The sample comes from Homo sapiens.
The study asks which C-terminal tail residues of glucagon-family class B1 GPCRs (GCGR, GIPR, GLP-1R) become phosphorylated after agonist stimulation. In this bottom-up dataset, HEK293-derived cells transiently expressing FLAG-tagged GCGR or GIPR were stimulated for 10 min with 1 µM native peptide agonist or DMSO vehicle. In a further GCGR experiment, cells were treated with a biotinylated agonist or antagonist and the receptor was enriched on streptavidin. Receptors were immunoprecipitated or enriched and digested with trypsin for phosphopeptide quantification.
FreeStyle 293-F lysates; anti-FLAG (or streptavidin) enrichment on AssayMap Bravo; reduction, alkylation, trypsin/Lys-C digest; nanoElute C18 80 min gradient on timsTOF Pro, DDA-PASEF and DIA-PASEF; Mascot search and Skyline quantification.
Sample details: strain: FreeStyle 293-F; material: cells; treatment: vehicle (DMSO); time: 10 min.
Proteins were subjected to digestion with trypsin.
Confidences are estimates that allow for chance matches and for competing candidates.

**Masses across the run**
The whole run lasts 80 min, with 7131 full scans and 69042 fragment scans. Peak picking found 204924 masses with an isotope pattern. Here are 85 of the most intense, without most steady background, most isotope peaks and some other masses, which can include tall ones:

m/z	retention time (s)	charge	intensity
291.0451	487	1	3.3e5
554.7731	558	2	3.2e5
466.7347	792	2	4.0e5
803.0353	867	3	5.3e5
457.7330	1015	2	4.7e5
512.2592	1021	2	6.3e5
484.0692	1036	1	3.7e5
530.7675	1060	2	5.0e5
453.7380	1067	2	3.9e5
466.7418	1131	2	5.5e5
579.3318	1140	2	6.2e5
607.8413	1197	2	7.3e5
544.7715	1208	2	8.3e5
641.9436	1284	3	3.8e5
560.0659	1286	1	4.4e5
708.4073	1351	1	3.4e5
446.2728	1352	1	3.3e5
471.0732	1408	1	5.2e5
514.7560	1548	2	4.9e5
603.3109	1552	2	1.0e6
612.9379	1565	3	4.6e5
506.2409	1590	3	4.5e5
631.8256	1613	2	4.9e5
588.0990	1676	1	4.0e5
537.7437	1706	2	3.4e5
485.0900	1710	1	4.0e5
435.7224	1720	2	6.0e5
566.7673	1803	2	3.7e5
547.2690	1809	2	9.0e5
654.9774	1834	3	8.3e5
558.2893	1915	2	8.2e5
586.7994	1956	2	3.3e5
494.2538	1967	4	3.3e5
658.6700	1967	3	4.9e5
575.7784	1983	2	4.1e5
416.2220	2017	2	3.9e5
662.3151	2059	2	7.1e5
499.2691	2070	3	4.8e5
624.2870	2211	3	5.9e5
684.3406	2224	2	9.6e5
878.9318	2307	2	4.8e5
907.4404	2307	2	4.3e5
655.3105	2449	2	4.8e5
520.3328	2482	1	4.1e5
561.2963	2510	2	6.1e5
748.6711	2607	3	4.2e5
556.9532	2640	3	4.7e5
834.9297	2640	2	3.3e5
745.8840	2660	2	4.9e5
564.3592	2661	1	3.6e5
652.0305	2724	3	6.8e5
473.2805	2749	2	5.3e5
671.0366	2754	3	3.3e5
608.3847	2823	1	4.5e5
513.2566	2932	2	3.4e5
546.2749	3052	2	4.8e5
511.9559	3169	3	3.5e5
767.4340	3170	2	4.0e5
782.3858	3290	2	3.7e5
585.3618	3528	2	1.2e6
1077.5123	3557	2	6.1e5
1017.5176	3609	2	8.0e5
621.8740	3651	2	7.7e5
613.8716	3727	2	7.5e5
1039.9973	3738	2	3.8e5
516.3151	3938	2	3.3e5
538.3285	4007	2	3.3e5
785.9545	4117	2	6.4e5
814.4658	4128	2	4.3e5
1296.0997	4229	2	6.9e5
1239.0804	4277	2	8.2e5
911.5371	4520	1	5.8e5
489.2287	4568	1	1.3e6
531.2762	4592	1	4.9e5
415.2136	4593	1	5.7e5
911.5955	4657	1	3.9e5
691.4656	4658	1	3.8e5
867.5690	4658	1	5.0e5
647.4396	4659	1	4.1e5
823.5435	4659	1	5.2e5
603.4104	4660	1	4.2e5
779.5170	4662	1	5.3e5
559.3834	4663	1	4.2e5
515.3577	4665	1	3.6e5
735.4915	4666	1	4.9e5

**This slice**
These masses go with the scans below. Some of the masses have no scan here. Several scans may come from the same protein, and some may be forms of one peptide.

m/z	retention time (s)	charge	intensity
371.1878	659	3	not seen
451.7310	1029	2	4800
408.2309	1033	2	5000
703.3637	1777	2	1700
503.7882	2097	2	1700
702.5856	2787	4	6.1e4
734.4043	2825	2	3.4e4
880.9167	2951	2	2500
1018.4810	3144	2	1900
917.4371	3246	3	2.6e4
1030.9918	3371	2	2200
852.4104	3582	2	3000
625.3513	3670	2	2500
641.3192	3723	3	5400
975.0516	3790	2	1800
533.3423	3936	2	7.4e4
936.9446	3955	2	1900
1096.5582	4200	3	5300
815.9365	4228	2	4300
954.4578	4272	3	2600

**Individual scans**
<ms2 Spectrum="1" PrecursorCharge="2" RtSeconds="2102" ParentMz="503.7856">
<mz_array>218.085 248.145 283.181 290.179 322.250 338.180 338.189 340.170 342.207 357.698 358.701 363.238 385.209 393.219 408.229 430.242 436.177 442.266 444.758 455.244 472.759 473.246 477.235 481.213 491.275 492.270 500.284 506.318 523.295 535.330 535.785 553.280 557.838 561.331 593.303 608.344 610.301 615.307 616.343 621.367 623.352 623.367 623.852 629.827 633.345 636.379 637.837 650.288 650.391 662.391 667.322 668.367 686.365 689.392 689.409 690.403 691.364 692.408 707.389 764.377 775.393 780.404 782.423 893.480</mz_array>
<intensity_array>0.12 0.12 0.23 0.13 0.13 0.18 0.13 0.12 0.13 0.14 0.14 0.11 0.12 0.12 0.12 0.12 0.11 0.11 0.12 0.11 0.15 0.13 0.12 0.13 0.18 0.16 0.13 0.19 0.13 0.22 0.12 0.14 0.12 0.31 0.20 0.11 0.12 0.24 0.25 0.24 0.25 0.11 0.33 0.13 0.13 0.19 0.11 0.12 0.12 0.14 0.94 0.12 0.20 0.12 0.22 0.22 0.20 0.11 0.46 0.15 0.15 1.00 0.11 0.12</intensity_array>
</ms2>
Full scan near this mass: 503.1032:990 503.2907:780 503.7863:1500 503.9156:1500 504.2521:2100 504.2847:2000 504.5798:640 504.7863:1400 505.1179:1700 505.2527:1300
Top candidate: ILLGGYQSR [highly likely]
Assignments: y4 at 553.28; y5 +G at 610.30; y6 +G at 667.32; y7 +L at 780.40; y8 +L at 893.48; y6-NH3 at 650.29; b3-H2O at 322.25

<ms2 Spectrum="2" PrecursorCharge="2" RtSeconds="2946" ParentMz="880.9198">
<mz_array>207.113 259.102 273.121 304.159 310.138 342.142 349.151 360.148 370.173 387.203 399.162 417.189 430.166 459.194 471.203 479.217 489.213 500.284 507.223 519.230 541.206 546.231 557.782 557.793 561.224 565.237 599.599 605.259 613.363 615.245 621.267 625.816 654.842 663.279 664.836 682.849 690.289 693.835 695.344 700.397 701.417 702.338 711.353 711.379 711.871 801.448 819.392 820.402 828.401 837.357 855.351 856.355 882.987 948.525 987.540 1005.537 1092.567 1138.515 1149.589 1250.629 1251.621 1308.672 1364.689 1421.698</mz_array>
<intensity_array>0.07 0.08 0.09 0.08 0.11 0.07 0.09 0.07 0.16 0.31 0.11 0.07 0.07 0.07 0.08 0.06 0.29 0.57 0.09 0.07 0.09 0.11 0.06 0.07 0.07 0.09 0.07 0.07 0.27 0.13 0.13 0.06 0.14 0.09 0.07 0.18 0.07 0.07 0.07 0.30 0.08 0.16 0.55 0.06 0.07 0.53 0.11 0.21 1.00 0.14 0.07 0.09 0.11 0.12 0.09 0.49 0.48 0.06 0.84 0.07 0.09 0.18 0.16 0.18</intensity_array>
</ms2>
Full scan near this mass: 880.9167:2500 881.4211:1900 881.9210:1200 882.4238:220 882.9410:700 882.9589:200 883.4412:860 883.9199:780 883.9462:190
Top candidate: SFGGGTGSGFTSLLM[+57.0215]ER [less likely] or [+57.0215]-SFGGGTGSGFTSLLMER [less likely]
Same sequence; the site is what is uncertain.
Assignments, assuming the first: y2 +ER at 304.16; b4 at 349.15; b6 +GT at 507.22; b10 at 855.35; y9-H2O at 1092.57; y16-H2O^2 at 828.40; b6-H2O at 489.21; b7-H2O at 546.23; b9-H2O at 690.29; b10-H2O at 837.36; b13-H2O at 1138.52; b14-H2O at 1251.62; a2 at 207.11; int. GGGT at 273.12

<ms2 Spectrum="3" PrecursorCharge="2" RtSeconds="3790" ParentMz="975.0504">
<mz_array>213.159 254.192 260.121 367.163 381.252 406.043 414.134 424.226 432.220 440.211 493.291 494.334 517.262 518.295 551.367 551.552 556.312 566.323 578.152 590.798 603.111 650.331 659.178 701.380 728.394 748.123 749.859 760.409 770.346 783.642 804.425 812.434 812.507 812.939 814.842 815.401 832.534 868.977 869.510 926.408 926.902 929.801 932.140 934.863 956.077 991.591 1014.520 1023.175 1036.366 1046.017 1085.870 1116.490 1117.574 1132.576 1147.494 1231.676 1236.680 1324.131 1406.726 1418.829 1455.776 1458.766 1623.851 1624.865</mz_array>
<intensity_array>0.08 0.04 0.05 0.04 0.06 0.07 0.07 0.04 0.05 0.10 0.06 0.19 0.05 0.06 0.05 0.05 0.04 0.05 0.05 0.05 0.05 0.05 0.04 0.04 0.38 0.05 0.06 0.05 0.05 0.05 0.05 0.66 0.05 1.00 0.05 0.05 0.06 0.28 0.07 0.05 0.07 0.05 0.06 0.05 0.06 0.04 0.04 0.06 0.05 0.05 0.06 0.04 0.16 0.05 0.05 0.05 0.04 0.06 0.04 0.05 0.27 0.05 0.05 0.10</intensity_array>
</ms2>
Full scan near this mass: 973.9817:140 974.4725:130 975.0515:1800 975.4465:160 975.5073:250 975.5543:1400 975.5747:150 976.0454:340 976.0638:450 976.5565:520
Top candidate: LVLPAPQISDAELQEVVK [about even]
Assignments: y10 at 1117.57; y13 +PQI at 1455.78; y13^2 at 728.39; y15 +PA at 1623.85; y15^2 at 812.43; y16^2 +L at 868.98; b2 +LV at 213.16; b5 +LPA at 494.33; b8 +PQI at 832.53; b14-NH3 at 1458.77; int. VLPA at 381.25; y15^2 isotope at 812.94; y15 isotope at 1624.87

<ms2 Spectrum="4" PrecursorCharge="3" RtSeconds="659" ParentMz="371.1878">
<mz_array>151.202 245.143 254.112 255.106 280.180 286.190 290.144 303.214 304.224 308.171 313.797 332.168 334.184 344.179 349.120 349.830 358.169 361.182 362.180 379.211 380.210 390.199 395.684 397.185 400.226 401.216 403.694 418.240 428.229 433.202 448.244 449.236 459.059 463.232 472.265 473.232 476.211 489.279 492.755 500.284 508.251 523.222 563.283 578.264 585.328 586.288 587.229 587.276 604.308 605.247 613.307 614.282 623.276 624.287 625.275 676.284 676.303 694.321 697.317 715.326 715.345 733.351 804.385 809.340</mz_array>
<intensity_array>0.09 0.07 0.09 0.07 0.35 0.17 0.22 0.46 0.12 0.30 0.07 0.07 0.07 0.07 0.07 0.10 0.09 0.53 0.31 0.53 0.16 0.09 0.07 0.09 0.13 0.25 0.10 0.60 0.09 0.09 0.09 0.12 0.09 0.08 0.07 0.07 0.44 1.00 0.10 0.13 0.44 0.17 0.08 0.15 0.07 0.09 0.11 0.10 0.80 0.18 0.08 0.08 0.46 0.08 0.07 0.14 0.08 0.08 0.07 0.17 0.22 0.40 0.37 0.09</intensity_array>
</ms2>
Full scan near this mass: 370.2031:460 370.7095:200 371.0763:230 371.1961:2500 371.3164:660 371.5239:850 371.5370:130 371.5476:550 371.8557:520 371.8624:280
Top candidate: ALHDEGADRK [more likely than not]
Assignments: y2 +RK at 303.21; y3 +D at 418.24; y4 +A at 489.28; y4^2 at 245.14; y7^2 +DEG at 395.68; b6 at 623.28; b7 +A at 694.32; b8 +D at 809.34; y2-NH3 at 286.19; y3-H2O at 400.23; y3-NH3 at 401.22; b7-H2O at 676.30

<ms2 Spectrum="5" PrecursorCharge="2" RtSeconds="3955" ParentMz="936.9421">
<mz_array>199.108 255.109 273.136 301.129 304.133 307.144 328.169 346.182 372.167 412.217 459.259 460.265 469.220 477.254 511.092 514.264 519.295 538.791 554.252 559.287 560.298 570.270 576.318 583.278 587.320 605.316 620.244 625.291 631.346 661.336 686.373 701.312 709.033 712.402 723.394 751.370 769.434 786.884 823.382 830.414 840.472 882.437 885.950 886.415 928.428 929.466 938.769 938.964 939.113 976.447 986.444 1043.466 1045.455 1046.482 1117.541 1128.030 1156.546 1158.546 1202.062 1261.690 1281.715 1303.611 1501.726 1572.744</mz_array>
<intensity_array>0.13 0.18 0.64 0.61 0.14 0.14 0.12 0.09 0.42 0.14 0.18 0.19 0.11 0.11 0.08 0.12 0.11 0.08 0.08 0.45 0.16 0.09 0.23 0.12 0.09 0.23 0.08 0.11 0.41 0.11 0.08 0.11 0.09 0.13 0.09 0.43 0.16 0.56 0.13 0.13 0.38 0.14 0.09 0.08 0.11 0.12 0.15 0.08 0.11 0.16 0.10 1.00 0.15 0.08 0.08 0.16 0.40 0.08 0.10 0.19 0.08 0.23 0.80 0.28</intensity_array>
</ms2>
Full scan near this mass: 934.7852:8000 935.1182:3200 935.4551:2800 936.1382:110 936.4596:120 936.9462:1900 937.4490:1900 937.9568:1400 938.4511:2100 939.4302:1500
Top candidate: [+57.0215]-GWAPTFLGYSMQGLC[+57.0215]K [more likely than not]
Assignments: y2 +C[+57.0215]K at 307.14; y4 +GL at 477.25; y5 +Q at 605.32; y7 +SM at 823.38; y8 +Y at 986.44; y9 +G at 1043.47; y10 +L at 1156.55; y11 +F at 1303.61; y13 +PT at 1501.73; y13^2 at 751.37; y14 +A at 1572.74; y14^2 at 786.88; b2 +[+57.0215]-GW at 301.13; b3 +A at 372.17; b4 +P at 469.22; b5 +T at 570.27; b7 +FL at 830.41; a2 at 273.14; prec-NH3^2 at 928.43; int. PT at 199.11; int. PTFL at 459.26

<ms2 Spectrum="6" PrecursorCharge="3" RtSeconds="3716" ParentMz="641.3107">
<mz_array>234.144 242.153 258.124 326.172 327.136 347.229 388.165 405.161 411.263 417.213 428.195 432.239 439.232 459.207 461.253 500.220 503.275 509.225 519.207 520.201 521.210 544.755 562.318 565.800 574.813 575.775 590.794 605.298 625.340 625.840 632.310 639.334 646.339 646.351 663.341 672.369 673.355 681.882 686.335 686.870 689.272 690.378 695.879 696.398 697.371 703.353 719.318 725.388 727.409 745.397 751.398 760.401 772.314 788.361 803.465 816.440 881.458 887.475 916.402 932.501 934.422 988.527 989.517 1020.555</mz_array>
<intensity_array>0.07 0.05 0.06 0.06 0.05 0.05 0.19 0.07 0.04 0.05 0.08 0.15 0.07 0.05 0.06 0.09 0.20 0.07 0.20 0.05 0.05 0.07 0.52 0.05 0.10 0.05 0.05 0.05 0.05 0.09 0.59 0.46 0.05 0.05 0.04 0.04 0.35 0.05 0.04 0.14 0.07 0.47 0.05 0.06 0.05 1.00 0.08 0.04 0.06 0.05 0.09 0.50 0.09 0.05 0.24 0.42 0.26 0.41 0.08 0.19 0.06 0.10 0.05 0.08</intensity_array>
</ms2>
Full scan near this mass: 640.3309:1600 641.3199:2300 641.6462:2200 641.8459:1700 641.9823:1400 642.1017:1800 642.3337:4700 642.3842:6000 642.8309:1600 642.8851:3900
Top candidate: [+57.0215]-AVC[+57.0215]MLSNTTAIAEAWAR [more likely than not]
Assignments: y3 +WAR at 432.24; y4 +A at 503.28; y5 +E at 632.31; y6 +A at 703.35; y7 +I at 816.44; y8 +A at 887.48; y9 +T at 988.53; b3 +[+57.0215]-AVC[+57.0215] at 388.17; b4 +M at 519.21; b6 +LS at 719.32; b8 +NT at 934.42; y6-NH3 at 686.34; b8-H2O at 916.40; int. C[+57.0215]ML at 405.16

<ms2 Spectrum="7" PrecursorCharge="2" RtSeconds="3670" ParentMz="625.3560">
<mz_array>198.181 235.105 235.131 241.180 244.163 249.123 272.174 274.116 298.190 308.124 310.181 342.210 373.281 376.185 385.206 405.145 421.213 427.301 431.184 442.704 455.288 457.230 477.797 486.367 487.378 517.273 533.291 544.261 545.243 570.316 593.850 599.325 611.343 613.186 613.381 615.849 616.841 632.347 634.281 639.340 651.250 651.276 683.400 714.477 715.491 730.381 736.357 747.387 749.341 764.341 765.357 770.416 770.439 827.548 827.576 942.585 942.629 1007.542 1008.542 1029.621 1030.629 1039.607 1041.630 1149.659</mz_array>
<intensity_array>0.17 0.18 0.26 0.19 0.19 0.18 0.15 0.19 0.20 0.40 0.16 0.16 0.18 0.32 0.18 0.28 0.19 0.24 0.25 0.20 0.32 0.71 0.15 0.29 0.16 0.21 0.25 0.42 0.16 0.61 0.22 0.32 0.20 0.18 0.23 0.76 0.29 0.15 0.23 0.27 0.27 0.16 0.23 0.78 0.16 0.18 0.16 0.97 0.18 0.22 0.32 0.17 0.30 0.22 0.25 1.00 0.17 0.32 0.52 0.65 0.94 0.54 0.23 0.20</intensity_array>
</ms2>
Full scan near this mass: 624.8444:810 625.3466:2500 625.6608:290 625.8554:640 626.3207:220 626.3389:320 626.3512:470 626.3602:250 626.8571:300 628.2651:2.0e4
Top candidate: [+57.0215]-YSDIDIILLK [more likely than not]
Assignments: y3 +LLK at 373.28; y4 +I at 486.37; y6 +DI at 714.48; y7 +I at 827.55; y8 +D at 942.59; y9 +S at 1029.62; b2 +[+57.0215]-YS at 308.12; b5 +DID at 651.25; b6 +I at 764.34; b3-H2O at 405.15; prec-NH3^2 at 616.84; int. IDII at 455.29; int. DIDI at 457.23

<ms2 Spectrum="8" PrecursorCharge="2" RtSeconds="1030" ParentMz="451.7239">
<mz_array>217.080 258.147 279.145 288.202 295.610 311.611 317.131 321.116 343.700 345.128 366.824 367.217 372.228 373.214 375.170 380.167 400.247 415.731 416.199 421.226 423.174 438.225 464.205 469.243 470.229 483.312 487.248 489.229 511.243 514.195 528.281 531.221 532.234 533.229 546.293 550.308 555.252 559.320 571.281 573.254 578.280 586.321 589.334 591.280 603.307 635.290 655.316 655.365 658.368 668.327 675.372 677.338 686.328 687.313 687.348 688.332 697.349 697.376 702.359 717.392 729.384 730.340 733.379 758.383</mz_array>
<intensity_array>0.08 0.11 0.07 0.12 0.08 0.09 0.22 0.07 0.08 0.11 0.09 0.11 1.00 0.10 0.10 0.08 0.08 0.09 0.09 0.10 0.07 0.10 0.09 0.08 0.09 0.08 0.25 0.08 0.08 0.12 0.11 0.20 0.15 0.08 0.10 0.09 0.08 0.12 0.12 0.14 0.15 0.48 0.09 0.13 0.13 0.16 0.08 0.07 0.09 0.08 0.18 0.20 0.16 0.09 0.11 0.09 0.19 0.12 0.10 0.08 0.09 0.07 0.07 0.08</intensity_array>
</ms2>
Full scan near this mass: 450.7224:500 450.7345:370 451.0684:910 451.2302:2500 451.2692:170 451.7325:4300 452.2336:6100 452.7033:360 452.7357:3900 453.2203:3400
Top candidate: unassigned

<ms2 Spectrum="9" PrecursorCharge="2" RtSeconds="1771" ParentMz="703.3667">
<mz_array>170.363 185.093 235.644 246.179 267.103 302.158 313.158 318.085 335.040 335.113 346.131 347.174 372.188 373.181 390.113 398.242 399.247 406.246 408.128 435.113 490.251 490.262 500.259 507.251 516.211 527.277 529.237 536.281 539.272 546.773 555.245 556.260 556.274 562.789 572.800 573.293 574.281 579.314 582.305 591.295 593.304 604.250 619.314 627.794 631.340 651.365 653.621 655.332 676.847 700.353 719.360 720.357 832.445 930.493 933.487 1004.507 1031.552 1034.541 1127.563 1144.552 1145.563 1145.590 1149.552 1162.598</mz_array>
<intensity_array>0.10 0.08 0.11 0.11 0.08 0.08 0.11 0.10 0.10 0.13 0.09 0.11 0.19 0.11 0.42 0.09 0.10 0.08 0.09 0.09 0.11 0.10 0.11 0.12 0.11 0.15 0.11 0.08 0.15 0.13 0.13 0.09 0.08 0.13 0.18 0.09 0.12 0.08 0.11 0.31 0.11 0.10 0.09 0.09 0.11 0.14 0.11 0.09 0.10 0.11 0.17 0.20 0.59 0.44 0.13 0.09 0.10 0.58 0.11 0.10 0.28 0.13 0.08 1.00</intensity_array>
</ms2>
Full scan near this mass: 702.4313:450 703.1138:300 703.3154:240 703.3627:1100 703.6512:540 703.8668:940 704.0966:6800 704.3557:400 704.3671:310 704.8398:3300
Top candidate: [+57.0215]-SVQTTLQTDEVK [highly likely]
Assignments: y2 +VK at 246.18; y4 +DE at 490.25; y5 +T at 591.30; y6 +Q at 719.36; y7 +L at 832.45; y8 +T at 933.49; y9 +T at 1034.54; y10 +Q at 1162.60; y11^2 +V at 631.34; b3 +[+57.0215]-SVQ at 372.19; b5 +TT at 574.28; y5-H2O at 573.29; y10-NH3 at 1145.56; y10-H2O^2 at 572.80; b5-H2O at 556.27

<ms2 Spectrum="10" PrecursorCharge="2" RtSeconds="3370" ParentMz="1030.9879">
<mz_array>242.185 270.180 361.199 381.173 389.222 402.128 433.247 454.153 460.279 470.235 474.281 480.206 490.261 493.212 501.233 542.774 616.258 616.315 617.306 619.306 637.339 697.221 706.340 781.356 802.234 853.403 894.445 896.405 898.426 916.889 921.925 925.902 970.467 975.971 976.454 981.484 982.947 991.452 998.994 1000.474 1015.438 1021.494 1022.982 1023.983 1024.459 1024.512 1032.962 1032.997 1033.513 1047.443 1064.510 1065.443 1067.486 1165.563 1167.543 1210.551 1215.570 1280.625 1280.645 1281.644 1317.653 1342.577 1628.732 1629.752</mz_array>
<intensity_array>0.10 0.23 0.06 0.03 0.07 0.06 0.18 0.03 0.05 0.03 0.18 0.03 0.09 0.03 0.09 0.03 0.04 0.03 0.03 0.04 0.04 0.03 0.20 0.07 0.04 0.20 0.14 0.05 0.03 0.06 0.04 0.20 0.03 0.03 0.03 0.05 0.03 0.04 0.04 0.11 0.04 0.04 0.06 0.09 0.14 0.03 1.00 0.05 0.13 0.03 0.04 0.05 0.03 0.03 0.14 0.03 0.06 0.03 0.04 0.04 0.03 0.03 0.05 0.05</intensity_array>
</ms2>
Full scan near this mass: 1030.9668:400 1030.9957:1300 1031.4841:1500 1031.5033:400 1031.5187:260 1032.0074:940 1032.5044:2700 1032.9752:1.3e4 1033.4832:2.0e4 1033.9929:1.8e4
Top candidate: [+57.0215]-VLYSNM[+15.9949]LGEENTYLWR [more likely than not]
Assignments: y2 +WR at 361.20; y3 +L at 474.28; y4 +Y at 637.34; y7 +ENT at 981.48; y9 +GE at 1167.54; y10 +L at 1280.63; y13 +SNM[+15.9949] at 1628.73; y14^2 +Y at 896.41; b2 +[+57.0215]-VL at 270.18; b3 +Y at 433.25; b6 +SNM[+15.9949] at 781.36; b7 +L at 894.45; b5-H2O at 616.32; a2 at 242.19; prec-CH4SO^2 at 998.99

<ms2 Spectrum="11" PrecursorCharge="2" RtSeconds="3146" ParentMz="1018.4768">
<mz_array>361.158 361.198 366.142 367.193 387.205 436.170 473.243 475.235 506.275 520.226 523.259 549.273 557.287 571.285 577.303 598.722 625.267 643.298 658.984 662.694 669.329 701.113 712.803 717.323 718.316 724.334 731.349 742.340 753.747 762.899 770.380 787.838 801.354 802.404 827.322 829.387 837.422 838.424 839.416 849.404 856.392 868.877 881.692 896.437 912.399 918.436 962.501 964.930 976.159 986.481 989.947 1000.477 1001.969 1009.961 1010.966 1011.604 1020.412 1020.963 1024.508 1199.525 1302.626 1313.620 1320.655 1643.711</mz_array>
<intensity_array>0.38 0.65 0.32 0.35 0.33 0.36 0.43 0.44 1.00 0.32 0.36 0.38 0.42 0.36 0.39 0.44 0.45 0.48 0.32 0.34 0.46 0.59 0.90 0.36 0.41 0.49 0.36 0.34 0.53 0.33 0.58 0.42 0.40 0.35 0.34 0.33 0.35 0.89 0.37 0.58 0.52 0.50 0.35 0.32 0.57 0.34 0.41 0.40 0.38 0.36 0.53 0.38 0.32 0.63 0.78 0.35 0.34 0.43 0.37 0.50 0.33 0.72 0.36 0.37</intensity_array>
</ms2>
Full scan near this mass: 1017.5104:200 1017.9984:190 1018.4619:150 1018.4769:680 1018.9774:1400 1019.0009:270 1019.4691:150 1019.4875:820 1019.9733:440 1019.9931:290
Top candidate: VLYSNM[+15.9949]LGEENTYLW[+31.9898]R [less likely]
Assignments: y3 +LW[+31.9898]R at 506.28; y4 +Y at 669.33; y5 +T at 770.38; y9 at 1199.53; y14^2 at 912.40; b5 at 577.30; b6 +M[+15.9949] at 724.33; b7 +L at 837.42; y13-NH3 at 1643.71; prec-CH4SO^2 at 986.48; prec-NH3^2 at 1009.96

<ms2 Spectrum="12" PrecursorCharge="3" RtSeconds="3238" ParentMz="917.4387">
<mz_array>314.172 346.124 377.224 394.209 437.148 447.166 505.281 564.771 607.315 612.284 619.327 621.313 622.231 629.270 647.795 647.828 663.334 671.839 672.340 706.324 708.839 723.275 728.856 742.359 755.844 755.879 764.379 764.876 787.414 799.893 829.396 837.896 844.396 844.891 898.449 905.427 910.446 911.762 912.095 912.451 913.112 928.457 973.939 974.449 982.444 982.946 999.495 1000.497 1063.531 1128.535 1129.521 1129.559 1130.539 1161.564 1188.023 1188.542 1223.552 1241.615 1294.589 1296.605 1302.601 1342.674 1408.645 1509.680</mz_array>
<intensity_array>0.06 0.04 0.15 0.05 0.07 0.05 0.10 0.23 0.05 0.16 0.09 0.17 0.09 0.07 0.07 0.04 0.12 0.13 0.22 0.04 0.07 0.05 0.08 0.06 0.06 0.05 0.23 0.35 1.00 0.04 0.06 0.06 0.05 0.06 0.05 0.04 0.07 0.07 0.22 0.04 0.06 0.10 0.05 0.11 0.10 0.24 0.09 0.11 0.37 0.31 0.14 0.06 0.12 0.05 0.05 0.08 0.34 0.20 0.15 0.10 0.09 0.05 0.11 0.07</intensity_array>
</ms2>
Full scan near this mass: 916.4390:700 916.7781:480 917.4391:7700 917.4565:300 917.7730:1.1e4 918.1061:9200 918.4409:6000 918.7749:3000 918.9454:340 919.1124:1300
Top candidate: AYHEQLSVAEITNAC[+57.0215]FEPANQMVK [almost certain]
Assignments: y3 +MVK at 377.22; y4 +Q at 505.28; y5 +N at 619.33; y7 +PA at 787.41; y7^2 at 394.21; y9 +FE at 1063.53; y10 +C[+57.0215] at 1223.55; y10^2 at 612.28; y11 +A at 1294.59; y11^2 at 647.80; y12 +N at 1408.65; y13 +T at 1509.68; b5 at 629.27; b6 +L at 742.36; b7 +S at 829.40; b8 +V at 928.46; b9 +A at 999.50; b10 +E at 1128.54; b10^2 at 564.77; b11 +I at 1241.62; b11^2 at 621.31; b12 +T at 1342.67; b12^2 at 671.84; b13^2 +N at 728.86; b14^2 +A at 764.38; b15^2 +C[+57.0215] at 844.40; b17^2 +FE at 982.44; b23^2 at 1302.60; y8-H2O at 898.45; b8-H2O at 910.45; b12-NH3^2 at 663.33; b17-NH3^2 at 973.94; prec-NH3^3 at 911.76; int. AEI at 314.17; int. C[+57.0215]FE at 437.15; int. TNAC[+57.0215] at 447.17; b14^2 isotope at 764.88; b15^2 isotope at 844.89; b9 isotope at 1000.50

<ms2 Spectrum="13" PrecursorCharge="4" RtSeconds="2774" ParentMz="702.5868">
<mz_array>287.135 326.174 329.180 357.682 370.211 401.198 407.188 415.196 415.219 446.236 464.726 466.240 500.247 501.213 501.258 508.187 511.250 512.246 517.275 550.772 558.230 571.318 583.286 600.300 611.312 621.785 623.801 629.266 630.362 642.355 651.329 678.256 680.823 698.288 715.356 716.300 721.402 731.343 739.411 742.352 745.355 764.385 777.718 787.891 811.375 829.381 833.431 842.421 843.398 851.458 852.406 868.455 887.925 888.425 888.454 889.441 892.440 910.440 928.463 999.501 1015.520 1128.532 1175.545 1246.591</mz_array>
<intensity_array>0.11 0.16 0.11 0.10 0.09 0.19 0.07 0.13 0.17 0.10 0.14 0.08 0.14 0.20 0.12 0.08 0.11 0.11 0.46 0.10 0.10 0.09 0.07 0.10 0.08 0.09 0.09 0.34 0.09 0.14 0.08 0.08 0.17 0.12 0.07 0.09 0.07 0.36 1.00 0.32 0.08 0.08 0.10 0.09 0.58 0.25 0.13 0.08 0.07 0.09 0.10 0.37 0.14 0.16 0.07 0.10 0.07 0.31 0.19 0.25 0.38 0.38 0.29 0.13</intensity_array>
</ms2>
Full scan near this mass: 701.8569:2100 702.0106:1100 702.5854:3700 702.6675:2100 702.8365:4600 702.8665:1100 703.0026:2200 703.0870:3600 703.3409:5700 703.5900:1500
Top candidate: AYHEQLSVAEITNAC[+57.0215]FEPANQM[+57.0215]VK [less likely] or AYHEQLSVAEITNAC[+57.0215]FE[+57.0215]PANQMVK [less likely]
Same sequence; the site is what is uncertain.
Assignments, assuming the first: b4 at 501.21; b5 +Q at 629.27; b6 +L at 742.35; b7 +S at 829.38; b7^2 at 415.20; b8 +V at 928.46; b8^2 at 464.73; b9 +A at 999.50; b9^2 at 500.25; b10 +E at 1128.53; b14^2 at 764.39; b7-H2O at 811.38; b8-H2O at 910.44; int. TNA at 287.14; int. QLS at 329.18; int. AEIT at 415.22; int. AC[+57.0215]FE at 508.19; int. YHEQ at 558.23

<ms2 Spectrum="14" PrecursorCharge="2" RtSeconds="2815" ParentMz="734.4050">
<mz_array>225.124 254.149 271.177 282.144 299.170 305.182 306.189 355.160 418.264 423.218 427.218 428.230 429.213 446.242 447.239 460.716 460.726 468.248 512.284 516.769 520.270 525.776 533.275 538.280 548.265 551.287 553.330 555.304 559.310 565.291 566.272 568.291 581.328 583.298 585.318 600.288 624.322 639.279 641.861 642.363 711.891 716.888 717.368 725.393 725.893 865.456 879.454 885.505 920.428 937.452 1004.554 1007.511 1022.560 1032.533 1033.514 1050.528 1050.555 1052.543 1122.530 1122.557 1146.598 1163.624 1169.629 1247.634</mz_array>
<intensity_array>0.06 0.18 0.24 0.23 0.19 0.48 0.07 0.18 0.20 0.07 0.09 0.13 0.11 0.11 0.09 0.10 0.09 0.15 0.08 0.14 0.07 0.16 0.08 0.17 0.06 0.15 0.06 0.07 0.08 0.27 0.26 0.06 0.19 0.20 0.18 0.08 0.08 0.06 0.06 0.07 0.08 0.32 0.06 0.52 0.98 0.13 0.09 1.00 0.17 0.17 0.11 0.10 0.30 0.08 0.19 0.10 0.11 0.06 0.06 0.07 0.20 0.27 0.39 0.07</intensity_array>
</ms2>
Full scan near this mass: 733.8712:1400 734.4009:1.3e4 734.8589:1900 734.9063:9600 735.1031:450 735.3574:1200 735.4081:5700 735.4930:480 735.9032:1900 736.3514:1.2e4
Top candidate: no reliable match

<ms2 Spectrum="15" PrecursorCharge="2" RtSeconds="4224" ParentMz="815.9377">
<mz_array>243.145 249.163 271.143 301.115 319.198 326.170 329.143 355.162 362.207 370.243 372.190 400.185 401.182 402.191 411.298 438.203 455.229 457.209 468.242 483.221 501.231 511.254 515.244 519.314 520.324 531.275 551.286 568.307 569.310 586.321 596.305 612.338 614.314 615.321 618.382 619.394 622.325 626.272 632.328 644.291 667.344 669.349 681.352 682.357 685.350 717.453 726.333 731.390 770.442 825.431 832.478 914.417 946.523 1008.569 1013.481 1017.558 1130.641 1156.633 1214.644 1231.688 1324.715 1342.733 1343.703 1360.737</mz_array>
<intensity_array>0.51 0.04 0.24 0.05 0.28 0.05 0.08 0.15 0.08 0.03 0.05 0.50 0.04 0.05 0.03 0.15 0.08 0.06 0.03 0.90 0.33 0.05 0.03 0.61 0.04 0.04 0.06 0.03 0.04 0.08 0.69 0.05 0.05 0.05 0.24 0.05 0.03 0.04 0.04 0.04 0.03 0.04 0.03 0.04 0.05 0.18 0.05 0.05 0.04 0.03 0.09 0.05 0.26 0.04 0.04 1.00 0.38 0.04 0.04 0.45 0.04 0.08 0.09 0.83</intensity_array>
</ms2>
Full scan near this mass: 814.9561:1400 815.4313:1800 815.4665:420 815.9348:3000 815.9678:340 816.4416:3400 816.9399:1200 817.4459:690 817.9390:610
Top candidate: unknown

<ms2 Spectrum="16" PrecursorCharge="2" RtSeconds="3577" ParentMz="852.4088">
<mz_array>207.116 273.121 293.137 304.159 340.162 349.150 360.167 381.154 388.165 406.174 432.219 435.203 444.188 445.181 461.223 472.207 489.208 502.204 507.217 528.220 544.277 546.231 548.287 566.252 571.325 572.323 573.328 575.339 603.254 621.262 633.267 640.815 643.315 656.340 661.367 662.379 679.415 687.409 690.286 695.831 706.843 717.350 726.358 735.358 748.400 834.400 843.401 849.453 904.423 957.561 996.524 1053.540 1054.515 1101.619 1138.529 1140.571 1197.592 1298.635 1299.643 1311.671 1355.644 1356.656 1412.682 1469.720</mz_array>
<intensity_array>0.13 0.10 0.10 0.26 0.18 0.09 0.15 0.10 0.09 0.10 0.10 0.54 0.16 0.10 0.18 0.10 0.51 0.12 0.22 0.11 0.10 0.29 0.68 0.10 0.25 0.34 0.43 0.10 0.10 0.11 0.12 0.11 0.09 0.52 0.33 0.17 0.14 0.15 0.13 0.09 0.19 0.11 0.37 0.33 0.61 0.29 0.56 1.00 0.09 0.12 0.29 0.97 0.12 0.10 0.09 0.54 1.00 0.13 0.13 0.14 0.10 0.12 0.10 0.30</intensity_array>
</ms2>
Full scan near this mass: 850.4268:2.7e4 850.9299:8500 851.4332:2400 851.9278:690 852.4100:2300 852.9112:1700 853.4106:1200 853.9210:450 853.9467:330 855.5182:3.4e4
Top candidate: SFGGGTGSGFTSLLMER [almost certain]
Assignments: y2 +ER at 304.16; y3 +M at 435.20; y4 +L at 548.29; y5 +L at 661.37; y6 +S at 748.40; y7 +T at 849.45; y8 +F at 996.52; y9 +G at 1053.54; y10 +S at 1140.57; y11 +G at 1197.59; y12 +T at 1298.64; y13 +G at 1355.64; y14 +G at 1412.68; y14^2 at 706.84; y15 +G at 1469.72; y15^2 at 735.36; b4 at 349.15; b5 +G at 406.17; b6 +T at 507.22; y12-H2O^2 at 640.82; y15-H2O^2 at 726.36; b5-H2O at 388.17; b6-H2O at 489.21; b7-H2O at 546.23; b8-H2O at 633.27; b9-H2O at 690.29; b13-H2O at 1138.53; a2 at 207.12; prec-H2O^2 at 843.40; int. GGGT at 273.12; y12 isotope at 1299.64; y13 isotope at 1356.66

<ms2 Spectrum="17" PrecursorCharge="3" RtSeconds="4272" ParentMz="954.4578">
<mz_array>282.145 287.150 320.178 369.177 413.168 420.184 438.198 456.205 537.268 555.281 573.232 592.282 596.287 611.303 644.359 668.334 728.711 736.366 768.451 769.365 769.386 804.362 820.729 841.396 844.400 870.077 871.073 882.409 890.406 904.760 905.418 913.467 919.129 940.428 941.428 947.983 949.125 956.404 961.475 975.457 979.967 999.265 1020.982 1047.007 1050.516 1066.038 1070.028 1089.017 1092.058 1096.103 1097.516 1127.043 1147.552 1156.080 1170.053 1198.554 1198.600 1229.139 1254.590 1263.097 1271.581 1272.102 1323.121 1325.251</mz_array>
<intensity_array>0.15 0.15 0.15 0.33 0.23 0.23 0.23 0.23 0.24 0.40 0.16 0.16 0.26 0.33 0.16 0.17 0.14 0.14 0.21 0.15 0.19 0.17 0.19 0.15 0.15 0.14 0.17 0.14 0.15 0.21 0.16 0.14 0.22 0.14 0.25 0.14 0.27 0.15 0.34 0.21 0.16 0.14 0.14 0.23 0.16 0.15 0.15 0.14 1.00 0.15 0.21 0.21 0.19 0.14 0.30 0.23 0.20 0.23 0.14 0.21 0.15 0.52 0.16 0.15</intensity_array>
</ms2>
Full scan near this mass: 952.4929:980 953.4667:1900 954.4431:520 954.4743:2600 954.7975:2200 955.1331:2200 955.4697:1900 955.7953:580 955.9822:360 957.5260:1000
Top candidate: LADQC[+57.0215]TGLQGFLVFHSFGGGTGSGFTSL [about even]
Assignments: y3 +TSL at 320.18; y6 +SGF at 611.30; y7 +G at 668.33; y8 +T at 769.37; y11 +GGG at 940.43; b15^2 at 844.40; b17^2 +SF at 961.48; b20^2 +GGG at 1047.01; b21^2 +T at 1097.52; b25^2 at 1271.58; b3-H2O at 282.15; b8-H2O at 841.40; b21-NH3^2 at 1089.02; b25-NH3^2 at 1263.10

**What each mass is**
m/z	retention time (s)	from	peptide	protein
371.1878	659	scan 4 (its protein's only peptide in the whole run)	ALHDEGADRK (uncertain)	HOXA6, if the peptide is right (rests on one peptide)
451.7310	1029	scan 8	not assigned	-
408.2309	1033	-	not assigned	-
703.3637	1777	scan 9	[+57.0215]-SVQTTLQTDEVK	ERLIN2 (or a close relative)
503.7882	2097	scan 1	ILLGGYQSR	CDC5L
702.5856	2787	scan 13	AYHEQLSVAEITNAC[+57.0215]FEPANQM[+57.0215]VK (only a guess)	TUBA1A (or a close relative), if the peptide is right
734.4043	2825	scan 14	not assigned	-
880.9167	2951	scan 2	SFGGGTGSGFTSLLM[+57.0215]ER (only a guess)	TUBA1A (or a close relative), if the peptide is right
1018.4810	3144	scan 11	VLYSNM[+15.9949]LGEENTYLW[+31.9898]R (only a guess)	SLC25A3 (or a close relative), if the peptide is right
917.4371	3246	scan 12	AYHEQLSVAEITNAC[+57.0215]FEPANQMVK	TUBA1A (or a close relative)
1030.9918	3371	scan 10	[+57.0215]-VLYSNM[+15.9949]LGEENTYLWR (uncertain)	SLC25A3 (or a close relative), if the peptide is right
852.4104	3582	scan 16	SFGGGTGSGFTSLLMER	TUBA1A (or a close relative)
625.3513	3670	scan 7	[+57.0215]-YSDIDIILLK (uncertain)	TNPO1, if the peptide is right
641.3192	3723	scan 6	[+57.0215]-AVC[+57.0215]MLSNTTAIAEAWAR (uncertain)	TUBA1A (or a close relative), if the peptide is right
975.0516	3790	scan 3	LVLPAPQISDAELQEVVK (uncertain)	CDC5L, if the peptide is right
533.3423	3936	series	likely an ethoxylated polymer, in a series 44.026 Da apart in neutral mass	-
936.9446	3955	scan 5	[+57.0215]-GWAPTFLGYSMQGLC[+57.0215]K (uncertain)	SLC25A3 (or a close relative), if the peptide is right
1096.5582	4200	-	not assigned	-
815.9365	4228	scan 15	not assigned	-
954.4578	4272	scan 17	LADQC[+57.0215]TGLQGFLVFHSFGGGTGSGFTSL (only a guess)	TUBA1A (or a close relative), if the peptide is right

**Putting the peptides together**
- Scans 12 and 16: 2 peptides of Tubulin alpha-1A chain (TUBA1A, Q71U36). These scans cover residues 140-156 and 281-304 of its 451 residues. Each could also come from a close relative. Scans 2, 6, 13 and 17 may belong here too.